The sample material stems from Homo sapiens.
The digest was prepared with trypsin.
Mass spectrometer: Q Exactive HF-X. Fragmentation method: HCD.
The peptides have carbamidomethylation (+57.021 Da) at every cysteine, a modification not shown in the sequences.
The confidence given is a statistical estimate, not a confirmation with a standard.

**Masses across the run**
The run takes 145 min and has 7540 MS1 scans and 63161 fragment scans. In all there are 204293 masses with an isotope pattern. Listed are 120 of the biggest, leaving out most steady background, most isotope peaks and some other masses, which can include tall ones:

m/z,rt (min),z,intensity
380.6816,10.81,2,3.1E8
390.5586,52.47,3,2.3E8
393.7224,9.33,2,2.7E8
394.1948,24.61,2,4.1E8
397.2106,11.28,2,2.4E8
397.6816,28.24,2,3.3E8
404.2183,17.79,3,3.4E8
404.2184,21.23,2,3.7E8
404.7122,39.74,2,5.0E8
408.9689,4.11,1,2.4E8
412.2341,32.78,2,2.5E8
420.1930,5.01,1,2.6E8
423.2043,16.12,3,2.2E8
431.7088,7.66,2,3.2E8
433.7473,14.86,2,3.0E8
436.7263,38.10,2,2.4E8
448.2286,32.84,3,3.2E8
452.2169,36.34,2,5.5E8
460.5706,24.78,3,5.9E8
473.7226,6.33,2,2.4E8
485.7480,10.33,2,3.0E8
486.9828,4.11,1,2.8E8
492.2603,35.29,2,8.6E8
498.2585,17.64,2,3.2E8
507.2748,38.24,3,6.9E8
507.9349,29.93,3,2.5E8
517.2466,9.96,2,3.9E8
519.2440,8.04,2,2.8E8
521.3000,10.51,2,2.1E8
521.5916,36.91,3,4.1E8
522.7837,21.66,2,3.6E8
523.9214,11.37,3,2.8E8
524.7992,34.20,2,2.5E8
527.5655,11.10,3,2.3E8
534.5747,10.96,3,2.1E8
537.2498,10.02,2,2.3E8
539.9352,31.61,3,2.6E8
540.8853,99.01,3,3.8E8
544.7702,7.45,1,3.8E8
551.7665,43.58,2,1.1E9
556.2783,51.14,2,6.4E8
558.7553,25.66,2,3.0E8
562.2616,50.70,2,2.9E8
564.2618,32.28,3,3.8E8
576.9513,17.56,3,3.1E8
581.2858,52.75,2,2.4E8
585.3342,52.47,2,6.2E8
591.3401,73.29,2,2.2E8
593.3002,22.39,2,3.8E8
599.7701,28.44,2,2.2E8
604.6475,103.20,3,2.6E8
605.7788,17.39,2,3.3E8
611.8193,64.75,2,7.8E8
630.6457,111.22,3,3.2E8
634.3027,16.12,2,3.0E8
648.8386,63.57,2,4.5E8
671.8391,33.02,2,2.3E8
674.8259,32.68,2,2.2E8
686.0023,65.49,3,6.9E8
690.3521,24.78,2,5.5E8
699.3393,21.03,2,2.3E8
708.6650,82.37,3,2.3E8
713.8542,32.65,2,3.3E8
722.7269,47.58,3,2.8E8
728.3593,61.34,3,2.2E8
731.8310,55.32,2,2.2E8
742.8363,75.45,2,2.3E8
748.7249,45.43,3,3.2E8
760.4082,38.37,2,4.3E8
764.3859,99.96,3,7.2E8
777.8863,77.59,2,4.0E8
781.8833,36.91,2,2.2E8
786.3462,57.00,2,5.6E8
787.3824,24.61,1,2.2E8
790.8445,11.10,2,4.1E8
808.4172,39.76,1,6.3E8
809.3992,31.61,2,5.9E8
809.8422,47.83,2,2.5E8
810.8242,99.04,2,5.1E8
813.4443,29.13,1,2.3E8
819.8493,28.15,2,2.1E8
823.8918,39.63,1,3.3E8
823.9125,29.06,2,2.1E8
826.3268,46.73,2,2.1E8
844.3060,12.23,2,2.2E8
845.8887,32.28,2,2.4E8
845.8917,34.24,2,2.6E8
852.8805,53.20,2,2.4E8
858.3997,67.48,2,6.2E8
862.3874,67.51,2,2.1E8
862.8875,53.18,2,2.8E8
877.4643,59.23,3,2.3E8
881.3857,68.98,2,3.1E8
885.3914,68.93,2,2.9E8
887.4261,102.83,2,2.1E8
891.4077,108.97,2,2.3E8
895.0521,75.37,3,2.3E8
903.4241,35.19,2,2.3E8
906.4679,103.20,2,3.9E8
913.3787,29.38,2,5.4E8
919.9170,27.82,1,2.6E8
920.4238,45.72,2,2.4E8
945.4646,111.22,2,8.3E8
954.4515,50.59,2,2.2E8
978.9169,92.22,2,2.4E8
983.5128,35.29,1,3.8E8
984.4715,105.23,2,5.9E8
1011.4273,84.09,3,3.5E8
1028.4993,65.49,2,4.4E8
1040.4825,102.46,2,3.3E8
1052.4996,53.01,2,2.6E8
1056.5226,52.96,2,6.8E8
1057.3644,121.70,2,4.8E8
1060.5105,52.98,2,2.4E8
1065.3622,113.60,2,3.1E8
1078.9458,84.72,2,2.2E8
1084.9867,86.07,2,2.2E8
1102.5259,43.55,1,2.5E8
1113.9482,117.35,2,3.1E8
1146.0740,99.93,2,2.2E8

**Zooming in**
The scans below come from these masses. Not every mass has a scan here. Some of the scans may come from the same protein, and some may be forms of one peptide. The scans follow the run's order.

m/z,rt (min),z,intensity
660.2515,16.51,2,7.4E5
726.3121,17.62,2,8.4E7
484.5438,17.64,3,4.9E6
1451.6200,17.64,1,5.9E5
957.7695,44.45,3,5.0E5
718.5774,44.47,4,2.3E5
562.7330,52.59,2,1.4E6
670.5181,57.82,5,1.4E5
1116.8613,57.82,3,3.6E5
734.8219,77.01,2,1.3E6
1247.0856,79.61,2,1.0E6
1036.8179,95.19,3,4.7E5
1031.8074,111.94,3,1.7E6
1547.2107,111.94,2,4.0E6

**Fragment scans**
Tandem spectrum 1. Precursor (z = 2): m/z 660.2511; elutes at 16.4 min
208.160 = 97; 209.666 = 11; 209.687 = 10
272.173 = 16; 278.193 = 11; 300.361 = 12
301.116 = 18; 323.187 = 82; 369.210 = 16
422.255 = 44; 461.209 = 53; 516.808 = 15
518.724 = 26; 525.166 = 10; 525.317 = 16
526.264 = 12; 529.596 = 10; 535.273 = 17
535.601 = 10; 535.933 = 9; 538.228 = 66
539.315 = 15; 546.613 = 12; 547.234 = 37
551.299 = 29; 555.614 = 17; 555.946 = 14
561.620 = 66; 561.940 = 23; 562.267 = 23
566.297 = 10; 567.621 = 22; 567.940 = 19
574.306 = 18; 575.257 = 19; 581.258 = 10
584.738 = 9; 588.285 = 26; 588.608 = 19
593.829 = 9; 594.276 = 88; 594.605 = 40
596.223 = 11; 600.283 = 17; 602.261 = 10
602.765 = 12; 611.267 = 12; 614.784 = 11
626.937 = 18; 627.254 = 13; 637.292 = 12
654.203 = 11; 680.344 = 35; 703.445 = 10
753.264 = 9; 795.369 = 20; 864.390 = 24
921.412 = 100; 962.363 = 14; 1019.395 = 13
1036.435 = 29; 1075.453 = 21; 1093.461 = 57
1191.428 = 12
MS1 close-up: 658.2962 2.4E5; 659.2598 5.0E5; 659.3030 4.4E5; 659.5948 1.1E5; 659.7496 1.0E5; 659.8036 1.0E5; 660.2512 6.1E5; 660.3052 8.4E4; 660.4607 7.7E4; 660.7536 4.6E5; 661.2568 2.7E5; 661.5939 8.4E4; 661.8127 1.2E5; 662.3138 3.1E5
Peaks accounted for:
208.160  y2
323.187  y3
422.255  y4
551.299  y5
680.344  y6
795.369  y7
962.363  y8
1019.395  y9
1191.428  y11
596.223  y11(2+)
301.116  b4
864.390  y8-98
921.412  y9-98
461.209  y9-98(2+)
1036.435  y10-98
518.724  y10-98(2+)
1093.461  y11-98
547.234  y11-98(2+)
611.267  precursor-98(2+)
Possible sequences:
1) GAGDGS[+79.9663]DEEVDGK[+4.0251] [very strong, 99%]
Protein: Myosin-9 (MYH9, P35579)

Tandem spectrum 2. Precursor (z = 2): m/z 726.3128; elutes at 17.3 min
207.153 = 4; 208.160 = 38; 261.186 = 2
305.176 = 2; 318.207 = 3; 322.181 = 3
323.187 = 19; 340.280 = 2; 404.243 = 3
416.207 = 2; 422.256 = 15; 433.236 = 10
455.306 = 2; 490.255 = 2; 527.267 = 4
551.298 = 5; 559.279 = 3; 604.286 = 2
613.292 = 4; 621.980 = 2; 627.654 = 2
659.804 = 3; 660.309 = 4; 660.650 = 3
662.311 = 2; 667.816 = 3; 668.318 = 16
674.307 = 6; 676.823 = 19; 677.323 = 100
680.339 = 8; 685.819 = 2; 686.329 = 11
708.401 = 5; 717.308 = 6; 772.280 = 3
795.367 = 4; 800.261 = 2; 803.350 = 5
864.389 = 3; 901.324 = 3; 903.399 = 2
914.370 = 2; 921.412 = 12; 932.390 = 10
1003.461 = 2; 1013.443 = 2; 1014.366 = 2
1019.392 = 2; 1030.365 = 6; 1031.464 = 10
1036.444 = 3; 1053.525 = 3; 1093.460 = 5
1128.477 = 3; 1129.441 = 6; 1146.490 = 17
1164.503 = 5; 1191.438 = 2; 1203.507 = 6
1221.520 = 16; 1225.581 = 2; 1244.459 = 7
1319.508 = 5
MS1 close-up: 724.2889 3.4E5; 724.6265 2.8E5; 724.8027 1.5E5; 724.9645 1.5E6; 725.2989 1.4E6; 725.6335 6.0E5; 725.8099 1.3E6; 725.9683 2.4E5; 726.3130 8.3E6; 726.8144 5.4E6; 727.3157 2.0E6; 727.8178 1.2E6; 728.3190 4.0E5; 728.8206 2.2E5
Relative to scan 1, this peptide measures about 132.12 Da heavier. Recurring here: that scan's y2, y3, y4, y5, y6, y7, y9 and y11. Moved by the same mass: that scan's b4 to 433.236 (b5 here).
Peaks accounted for:
208.160  y2
323.187  y3
422.256  y4
551.298  y5
680.339  y6
795.367  y7
1019.392  y9
1191.438  y11
1319.508  y13
261.186  b3
318.207  b4
433.236  b5
490.255  b6
772.280  b8
901.324  b9
1030.365  b10
1129.441  b11
1244.459  b12
305.176  y3-18
404.243  y4-18
864.389  y8-98
921.412  y9-98
1036.444  y10-98
1093.460  y11-98
1164.503  y12-98
1221.520  y13-98
416.207  b5-17
559.279  b7-98
674.307  b8-98
803.350  b9-98
932.390  b10-98
1031.464  b11-98
1146.490  b12-98
1203.507  b13-98
677.323  precursor-98(2+)
717.308  precursor-18(2+)
Possible sequences:
1) K[+4.0251]GAGDGS[+79.9663]DEEVDGK[+4.0251] [very strong, 99%]
Protein: Myosin-9 (MYH9, P35579)

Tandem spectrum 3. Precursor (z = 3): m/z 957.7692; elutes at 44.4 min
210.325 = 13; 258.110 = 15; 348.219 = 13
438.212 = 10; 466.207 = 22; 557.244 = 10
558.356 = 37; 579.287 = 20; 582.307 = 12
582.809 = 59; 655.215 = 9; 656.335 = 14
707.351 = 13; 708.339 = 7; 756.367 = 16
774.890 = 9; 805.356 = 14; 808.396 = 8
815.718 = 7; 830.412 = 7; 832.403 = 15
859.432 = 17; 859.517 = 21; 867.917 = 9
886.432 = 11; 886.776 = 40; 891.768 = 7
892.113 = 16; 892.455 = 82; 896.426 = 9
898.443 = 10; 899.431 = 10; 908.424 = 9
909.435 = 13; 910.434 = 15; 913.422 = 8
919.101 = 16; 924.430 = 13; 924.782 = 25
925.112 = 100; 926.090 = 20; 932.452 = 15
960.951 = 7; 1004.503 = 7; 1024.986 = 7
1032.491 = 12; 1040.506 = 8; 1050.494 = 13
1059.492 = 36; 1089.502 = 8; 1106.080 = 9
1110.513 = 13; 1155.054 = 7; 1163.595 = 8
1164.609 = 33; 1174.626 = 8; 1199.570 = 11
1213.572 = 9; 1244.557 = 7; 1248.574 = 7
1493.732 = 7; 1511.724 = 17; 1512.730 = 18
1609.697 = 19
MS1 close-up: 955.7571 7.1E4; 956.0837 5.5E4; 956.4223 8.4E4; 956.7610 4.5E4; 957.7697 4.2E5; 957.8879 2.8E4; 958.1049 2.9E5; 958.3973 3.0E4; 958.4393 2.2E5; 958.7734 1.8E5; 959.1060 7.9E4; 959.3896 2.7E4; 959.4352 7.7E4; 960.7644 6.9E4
Peaks accounted for:
656.335  y5
258.110  b3
466.207  b5
579.287  b6
707.351  b7
808.396  b8
1032.491  b10
1164.609  b11
582.809  b11(2+)
774.890  b15(2+)
832.403  b16(2+)
867.917  b17(2+)
932.452  b18(2+)
960.951  b19(2+)
1024.986  b20(2+)
1213.572  b23(2+)
348.219  y3-98
558.356  y5-98
910.434  y8-98
1110.513  y10-98
1609.697  y15-98
805.356  y15-98(2+)
1059.492  b21-98(2+)
438.212  a5
925.112  precursor-98(3+)
Possible sequences:
1) DAAAHLQTSHK[+4.0251]PSAEDAEGQS[+79.9663]PLS[+79.9663]QK[+4.0251] [very strong, 99%]
Protein: Nuclear receptor-binding factor 2 (NRBF2, Q96F24)

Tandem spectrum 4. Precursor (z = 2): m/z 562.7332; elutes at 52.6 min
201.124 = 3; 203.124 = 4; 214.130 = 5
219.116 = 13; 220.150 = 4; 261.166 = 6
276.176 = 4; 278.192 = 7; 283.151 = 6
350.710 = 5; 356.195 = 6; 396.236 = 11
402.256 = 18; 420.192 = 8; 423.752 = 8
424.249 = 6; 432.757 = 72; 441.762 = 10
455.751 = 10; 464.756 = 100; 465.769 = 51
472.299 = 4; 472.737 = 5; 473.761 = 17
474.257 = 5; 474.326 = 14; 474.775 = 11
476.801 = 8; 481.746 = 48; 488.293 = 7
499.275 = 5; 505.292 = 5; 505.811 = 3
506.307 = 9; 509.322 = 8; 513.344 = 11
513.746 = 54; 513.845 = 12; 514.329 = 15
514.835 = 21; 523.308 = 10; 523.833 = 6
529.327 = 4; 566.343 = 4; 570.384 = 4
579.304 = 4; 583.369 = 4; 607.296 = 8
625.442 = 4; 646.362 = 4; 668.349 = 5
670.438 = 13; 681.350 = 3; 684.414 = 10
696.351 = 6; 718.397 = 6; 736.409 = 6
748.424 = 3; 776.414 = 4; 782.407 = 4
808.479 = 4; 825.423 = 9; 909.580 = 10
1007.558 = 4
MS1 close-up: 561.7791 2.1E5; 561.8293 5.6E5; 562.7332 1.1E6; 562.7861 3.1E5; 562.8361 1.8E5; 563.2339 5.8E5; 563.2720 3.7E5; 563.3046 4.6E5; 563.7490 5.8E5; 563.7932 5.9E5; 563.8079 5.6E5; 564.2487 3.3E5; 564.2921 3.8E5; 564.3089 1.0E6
Peaks accounted for:
214.130  b2
607.296  b5
420.192  y4-98
646.362  y6-98
283.151  b3-98
396.236  b4-98
509.322  b5-98
566.343  b6-98
579.304  a5
513.746  precursor-98(2+)
Possible sequences:
1) RGS[+79.9663]LLGS[+79.9663]M[+15.9949]K [strong, 90%]
Protein: Junctophilin-1 (JPH1, Q9HDC5)

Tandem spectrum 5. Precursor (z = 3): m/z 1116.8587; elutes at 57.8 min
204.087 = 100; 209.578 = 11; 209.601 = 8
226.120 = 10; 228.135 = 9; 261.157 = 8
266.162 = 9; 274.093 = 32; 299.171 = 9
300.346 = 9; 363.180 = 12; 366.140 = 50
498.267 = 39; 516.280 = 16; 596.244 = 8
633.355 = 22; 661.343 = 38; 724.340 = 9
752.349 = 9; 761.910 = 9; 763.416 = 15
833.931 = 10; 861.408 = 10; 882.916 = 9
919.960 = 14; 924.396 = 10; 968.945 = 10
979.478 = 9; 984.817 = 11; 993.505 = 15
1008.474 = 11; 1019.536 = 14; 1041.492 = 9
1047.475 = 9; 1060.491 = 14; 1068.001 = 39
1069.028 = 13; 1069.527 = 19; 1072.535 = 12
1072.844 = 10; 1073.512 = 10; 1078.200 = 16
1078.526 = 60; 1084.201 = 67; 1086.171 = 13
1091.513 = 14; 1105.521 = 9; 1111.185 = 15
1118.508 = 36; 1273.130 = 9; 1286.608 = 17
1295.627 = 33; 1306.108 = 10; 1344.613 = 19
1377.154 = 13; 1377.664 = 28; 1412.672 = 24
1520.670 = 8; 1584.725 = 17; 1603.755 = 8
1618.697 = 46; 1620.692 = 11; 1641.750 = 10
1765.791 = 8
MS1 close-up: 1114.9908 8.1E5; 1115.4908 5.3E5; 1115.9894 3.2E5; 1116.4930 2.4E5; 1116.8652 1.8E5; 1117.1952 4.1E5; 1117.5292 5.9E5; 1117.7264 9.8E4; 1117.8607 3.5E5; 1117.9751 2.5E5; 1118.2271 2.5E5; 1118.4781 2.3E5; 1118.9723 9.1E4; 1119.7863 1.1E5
Peaks accounted for:
261.157  y2
596.244  y5
724.340  y6
861.408  y7
882.916  y17(2+)
968.945  y19(2+)
1344.613  y26(2+)
228.135  b2
299.171  b3
661.343  b6
1412.672  b13
1584.725  b15
1641.750  b16
1377.154  b27(2+)
498.267  y5-98
763.416  y7-98
1603.755  y15-17
761.910  y15-98(2+)
833.931  y17-98(2+)
919.960  y19-98(2+)
1091.513  y22-98(2+)
1295.627  y26-98(2+)
1084.201  precursor-98(3+)
1111.185  precursor-17(3+)
363.180  int PQH
1377.664  b27(2+) isotope
Possible sequences:
1) LNAPQHPPVDVEDGDGSSQSSSALVHKPS[+79.9663]ANK [strong, 90%]
Protein: Junctophilin-1 (JPH1, Q9HDC5)

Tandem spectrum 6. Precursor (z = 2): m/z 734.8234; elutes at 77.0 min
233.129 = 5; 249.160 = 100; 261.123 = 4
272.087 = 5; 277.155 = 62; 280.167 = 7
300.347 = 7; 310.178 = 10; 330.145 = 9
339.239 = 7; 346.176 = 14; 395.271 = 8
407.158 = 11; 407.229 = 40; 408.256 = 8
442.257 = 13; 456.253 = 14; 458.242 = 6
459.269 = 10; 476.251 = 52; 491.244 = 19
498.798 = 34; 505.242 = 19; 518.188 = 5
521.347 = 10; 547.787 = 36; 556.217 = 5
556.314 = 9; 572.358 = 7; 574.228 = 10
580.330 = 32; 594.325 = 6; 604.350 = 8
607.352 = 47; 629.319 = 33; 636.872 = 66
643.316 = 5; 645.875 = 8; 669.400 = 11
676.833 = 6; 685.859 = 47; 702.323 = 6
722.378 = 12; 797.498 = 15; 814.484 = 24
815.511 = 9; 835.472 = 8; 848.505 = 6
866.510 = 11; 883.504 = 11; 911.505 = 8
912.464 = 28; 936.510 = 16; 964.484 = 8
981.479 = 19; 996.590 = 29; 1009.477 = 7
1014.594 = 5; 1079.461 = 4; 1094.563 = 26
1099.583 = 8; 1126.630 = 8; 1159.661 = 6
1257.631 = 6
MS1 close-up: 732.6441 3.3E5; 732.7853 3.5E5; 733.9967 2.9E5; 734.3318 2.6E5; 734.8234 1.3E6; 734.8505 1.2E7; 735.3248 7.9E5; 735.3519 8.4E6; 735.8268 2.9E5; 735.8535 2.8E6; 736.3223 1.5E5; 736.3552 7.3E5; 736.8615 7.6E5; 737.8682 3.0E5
Peaks accounted for:
395.271  y3
607.352  y5
722.378  y6
835.472  y7
936.510  y8
1099.583  y9
272.087  b3-98
Possible sequences:
1) S[+79.9663]DSYTLDPDTLR[+6.0201] [weak, 50%]
2) SDS[+79.9663]YTLDPDTLR[+6.0201] [very weak, 30%]
3) none of these [very weak, 20%]
Protein: E3 ubiquitin-protein ligase MYCBP2 (MYCBP2, O75592)

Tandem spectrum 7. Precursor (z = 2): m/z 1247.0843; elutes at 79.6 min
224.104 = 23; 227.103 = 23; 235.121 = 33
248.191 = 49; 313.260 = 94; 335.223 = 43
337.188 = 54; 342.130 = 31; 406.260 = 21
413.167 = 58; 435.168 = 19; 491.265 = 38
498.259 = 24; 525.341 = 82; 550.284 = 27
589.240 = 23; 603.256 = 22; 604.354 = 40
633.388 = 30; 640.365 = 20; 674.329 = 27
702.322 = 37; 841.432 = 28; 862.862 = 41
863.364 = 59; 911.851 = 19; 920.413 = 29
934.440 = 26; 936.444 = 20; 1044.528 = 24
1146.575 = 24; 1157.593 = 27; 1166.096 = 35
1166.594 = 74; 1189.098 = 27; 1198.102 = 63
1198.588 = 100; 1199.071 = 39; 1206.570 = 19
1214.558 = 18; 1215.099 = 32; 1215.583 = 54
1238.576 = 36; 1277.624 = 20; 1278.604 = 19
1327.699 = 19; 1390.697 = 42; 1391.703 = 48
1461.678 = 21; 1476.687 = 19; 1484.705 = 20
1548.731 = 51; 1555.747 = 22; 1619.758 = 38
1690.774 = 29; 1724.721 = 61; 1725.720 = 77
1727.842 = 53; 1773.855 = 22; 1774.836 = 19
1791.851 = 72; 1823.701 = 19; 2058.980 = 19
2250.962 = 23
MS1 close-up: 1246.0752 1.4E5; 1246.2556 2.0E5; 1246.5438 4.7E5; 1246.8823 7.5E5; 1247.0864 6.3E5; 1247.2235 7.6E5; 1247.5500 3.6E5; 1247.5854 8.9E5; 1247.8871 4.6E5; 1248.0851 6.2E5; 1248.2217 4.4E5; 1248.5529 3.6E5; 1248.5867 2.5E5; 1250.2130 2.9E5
Peaks accounted for:
248.191  y2
335.223  y3
406.260  y4
633.388  y7
1044.528  y10
1461.678  y14
1548.731  y15
1619.758  y16
1690.774  y17
1791.851  y18
2058.980  y21
435.168  b4
603.256  b6
702.322  b7
1555.747  y16-64
1727.842  y18-64
1773.855  y18-18
1774.836  y18-17
337.188  b4-98
604.354  b7-98
674.329  a7
1198.102  precursor-98(2+)
1238.576  precursor-17(2+)
589.240  int PGS[+79.9663]PAV
Possible sequences:
1) IPGS[+79.9663]PAVTAASSNTDM[+15.9949]TYGGLASPK[+4.0251] [very strong, 99%]
Protein: E3 ubiquitin-protein ligase MYCBP2 (MYCBP2, O75592)

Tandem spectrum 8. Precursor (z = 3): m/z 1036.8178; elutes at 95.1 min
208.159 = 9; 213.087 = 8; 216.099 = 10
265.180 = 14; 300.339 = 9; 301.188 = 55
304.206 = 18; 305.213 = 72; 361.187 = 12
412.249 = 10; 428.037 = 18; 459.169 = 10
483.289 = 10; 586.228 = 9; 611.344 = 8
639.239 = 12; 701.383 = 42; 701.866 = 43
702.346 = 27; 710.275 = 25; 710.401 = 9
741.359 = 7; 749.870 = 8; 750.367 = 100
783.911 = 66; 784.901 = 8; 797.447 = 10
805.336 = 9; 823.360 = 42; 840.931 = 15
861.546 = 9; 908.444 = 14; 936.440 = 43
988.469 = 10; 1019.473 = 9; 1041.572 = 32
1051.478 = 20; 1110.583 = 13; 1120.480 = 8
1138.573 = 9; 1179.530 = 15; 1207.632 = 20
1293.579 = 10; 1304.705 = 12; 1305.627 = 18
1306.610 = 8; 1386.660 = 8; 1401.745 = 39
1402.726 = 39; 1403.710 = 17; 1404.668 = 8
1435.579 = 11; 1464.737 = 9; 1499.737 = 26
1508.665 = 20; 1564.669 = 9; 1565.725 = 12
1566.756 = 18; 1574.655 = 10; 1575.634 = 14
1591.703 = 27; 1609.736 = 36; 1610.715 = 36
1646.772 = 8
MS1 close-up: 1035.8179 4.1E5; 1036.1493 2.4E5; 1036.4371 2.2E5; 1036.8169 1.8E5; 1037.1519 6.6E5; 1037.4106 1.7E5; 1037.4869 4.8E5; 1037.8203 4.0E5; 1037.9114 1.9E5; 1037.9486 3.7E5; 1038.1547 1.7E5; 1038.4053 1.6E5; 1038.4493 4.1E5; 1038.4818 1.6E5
Peaks accounted for:
265.180  y2
412.249  y3
483.289  y4
611.344  y5
710.401  y6
797.447  y7
1041.572  y9
1305.627  y11
1499.737  y13
750.367  y13(2+)
908.444  y16(2+)
639.239  b5
710.275  b6
823.360  b7
936.440  b8
1051.478  b9
1179.530  b10
1293.579  b11
1508.665  b13
1609.736  b14
1110.583  y10-98
1207.632  y11-98
1304.705  y12-98
1401.745  y13-98
701.383  y13-98(2+)
741.359  y13-18(2+)
805.336  b7-18
1591.703  b14-18
216.099  int SQ
Possible sequences:
1) HEDEQALLDQNSQTPPPS[+79.9663]PFSVQAFNK[+4.0251] [very strong, 99%]
Protein: E3 ubiquitin-protein ligase MYCBP2 (MYCBP2, O75592)

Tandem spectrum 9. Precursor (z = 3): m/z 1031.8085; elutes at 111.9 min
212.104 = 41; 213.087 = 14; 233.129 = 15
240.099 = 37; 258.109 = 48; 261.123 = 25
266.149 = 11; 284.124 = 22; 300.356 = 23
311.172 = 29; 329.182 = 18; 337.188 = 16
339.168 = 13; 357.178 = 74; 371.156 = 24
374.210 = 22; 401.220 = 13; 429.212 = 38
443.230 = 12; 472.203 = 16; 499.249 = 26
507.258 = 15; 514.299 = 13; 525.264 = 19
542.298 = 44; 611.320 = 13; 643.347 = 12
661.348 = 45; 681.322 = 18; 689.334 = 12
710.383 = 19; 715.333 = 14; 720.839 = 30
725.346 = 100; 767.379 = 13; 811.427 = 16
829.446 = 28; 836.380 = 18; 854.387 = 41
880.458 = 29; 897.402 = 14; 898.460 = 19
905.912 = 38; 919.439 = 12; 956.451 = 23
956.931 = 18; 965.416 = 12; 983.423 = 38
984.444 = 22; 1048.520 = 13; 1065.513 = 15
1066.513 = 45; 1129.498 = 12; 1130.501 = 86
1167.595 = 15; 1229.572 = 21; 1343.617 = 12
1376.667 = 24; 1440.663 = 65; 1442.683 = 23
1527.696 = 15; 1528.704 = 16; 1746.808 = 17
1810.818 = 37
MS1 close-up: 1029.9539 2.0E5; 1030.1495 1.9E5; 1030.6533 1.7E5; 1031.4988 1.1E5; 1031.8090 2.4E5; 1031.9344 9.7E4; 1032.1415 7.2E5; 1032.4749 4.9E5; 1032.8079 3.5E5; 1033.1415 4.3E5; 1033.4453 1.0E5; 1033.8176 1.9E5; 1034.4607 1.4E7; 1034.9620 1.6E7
Peaks accounted for:
499.249  y4
725.346  y6
854.387  y7
983.423  y8
1130.501  y9
1229.572  y10
1343.617  y11
1440.663  y12
720.839  y12(2+)
1527.696  y13
1810.818  y16
905.912  y16(2+)
661.348  y6-64
836.380  y7-18
919.439  y8-64
965.416  y8-18
1376.667  y12-64
1746.808  y16-64
897.402  y16-17(2+)
258.109  b3-98
357.178  b4-98
525.264  b6-98
898.460  b9-98
212.104  int PN
213.087  int PD
233.129  int PY-28
261.123  int PY
266.149  int PAP
284.124  int PDA
311.172  int PNV
371.156  int PDAS
374.210  int PYI
429.212  int PAPY
542.298  int PAPYI
1528.704  y13 isotope
Possible sequences:
1) STS[+79.9663]VPAPYISVTPDASPNVFEEPESNM[+15.9949]K[+4.0251] [weak, 55%]
2) S[+79.9663]TSVPAPYISVTPDASPNVFEEPESNM[+15.9949]K[+4.0251] [very weak, 20%]
3) ST[+79.9663]SVPAPYISVTPDASPNVFEEPESNM[+15.9949]K[+4.0251] [very weak, 10%]
4) STSVPAPYIS[+79.9663]VTPDASPNVFEEPESNM[+15.9949]K[+4.0251] [very weak, 5%]
Protein: E3 ubiquitin-protein ligase MYCBP2 (MYCBP2, O75592)

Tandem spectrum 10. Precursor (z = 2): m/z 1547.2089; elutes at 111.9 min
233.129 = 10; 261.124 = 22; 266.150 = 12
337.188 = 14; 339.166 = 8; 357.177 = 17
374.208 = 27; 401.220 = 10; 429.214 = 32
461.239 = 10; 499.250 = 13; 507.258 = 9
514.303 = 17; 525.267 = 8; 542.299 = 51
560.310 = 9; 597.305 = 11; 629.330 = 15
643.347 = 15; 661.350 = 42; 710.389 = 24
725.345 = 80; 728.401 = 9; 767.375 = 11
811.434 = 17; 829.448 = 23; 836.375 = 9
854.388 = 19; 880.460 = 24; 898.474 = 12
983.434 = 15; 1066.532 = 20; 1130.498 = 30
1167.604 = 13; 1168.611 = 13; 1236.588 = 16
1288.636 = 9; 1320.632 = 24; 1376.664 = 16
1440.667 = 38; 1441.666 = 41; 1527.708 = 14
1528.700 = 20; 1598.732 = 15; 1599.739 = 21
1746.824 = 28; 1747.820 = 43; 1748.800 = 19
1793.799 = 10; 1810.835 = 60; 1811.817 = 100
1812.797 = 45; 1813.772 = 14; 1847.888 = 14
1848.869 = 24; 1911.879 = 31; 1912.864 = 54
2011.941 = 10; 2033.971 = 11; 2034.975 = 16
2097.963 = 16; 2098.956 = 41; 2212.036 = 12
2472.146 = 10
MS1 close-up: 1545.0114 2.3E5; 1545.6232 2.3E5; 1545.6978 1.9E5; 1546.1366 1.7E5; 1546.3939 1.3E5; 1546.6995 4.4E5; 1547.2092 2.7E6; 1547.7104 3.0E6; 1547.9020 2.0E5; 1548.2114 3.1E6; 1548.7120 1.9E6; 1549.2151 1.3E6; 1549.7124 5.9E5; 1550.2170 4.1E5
Peaks accounted for:
499.250  y4
725.345  y6
854.388  y7
983.434  y8
1130.498  y9
1440.667  y12
1527.708  y13
1598.732  y14
1810.835  y16
1911.879  y17
2097.963  y19
661.350  y6-64
836.375  y7-18
1376.664  y12-64
1746.824  y16-64
1793.799  y16-17
2033.971  y19-64
357.177  b4-98
525.267  b6-98
898.474  b9-98
266.150  int PAP
374.208  int PYI
429.214  int PAPY
461.239  int PYIS
542.299  int PAPYI
560.310  int PYISV
629.330  int PAPYIS
1441.666  y12 isotope
1528.700  y13 isotope
1599.739  y14 isotope
1747.820  y16-64 isotope
2034.975  y19-64 isotope
Possible sequences:
1) S[+79.9663]TSVPAPYISVTPDASPNVFEEPESNM[+15.9949]K[+4.0251] [weak, 60%]
2) STS[+79.9663]VPAPYISVTPDASPNVFEEPESNM[+15.9949]K[+4.0251] [very weak, 25%]
3) none of these [very weak, 15%]
Protein: E3 ubiquitin-protein ligase MYCBP2 (MYCBP2, O75592)

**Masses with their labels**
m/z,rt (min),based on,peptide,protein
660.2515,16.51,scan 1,GAGDGS[+79.9663]DEEVDGK[+4.0251],MYH9
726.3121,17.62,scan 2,K[+4.0251]GAGDGS[+79.9663]DEEVDGK[+4.0251],MYH9
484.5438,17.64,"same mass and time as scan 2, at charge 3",K[+4.0251]GAGDGS[+79.9663]DEEVDGK[+4.0251],MYH9
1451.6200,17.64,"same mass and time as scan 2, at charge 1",K[+4.0251]GAGDGS[+79.9663]DEEVDGK[+4.0251],MYH9
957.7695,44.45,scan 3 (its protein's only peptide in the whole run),DAAAHLQTSHK[+4.0251]PSAEDAEGQS[+79.9663]PLS[+79.9663]QK[+4.0251],NRBF2 (rests on one peptide)
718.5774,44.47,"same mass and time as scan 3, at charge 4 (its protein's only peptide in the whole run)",DAAAHLQTSHK[+4.0251]PSAEDAEGQS[+79.9663]PLS[+79.9663]QK[+4.0251],NRBF2 (rests on one peptide)
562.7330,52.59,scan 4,RGS[+79.9663]LLGS[+79.9663]M[+15.9949]K,JPH1
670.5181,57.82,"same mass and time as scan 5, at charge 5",LNAPQHPPVDVEDGDGSSQSSSALVHKPS[+79.9663]ANK,JPH1
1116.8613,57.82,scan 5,LNAPQHPPVDVEDGDGSSQSSSALVHKPS[+79.9663]ANK,JPH1
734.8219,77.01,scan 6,S[+79.9663]DSYTLDPDTLR[+6.0201] (site uncertain),MYCBP2
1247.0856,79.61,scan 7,IPGS[+79.9663]PAVTAASSNTDM[+15.9949]TYGGLASPK[+4.0251],MYCBP2
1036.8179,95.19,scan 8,HEDEQALLDQNSQTPPPS[+79.9663]PFSVQAFNK[+4.0251],MYCBP2
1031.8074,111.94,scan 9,STS[+79.9663]VPAPYISVTPDASPNVFEEPESNM[+15.9949]K[+4.0251] (site uncertain),MYCBP2
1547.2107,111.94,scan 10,S[+79.9663]TSVPAPYISVTPDASPNVFEEPESNM[+15.9949]K[+4.0251] (site uncertain),MYCBP2

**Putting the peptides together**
- Scans 1 and 2: 2 peptides of Myosin-9 (MYH9, P35579). These scans cover residues 1937-1950 of its 1960 residues.
- Scans 4 and 5: 2 peptides of Junctophilin-1 (JPH1, Q9HDC5). These scans cover residues 214-222 and 557-588 of its 661 residues.
- Scans 6, 7, 8, 9 and 10: 4 peptides of E3 ubiquitin-protein ligase MYCBP2 (MYCBP2, O75592). These scans cover residues 2331-2355, 2670-2696, 2871-2882 and 3424-3451 of its 4678 residues.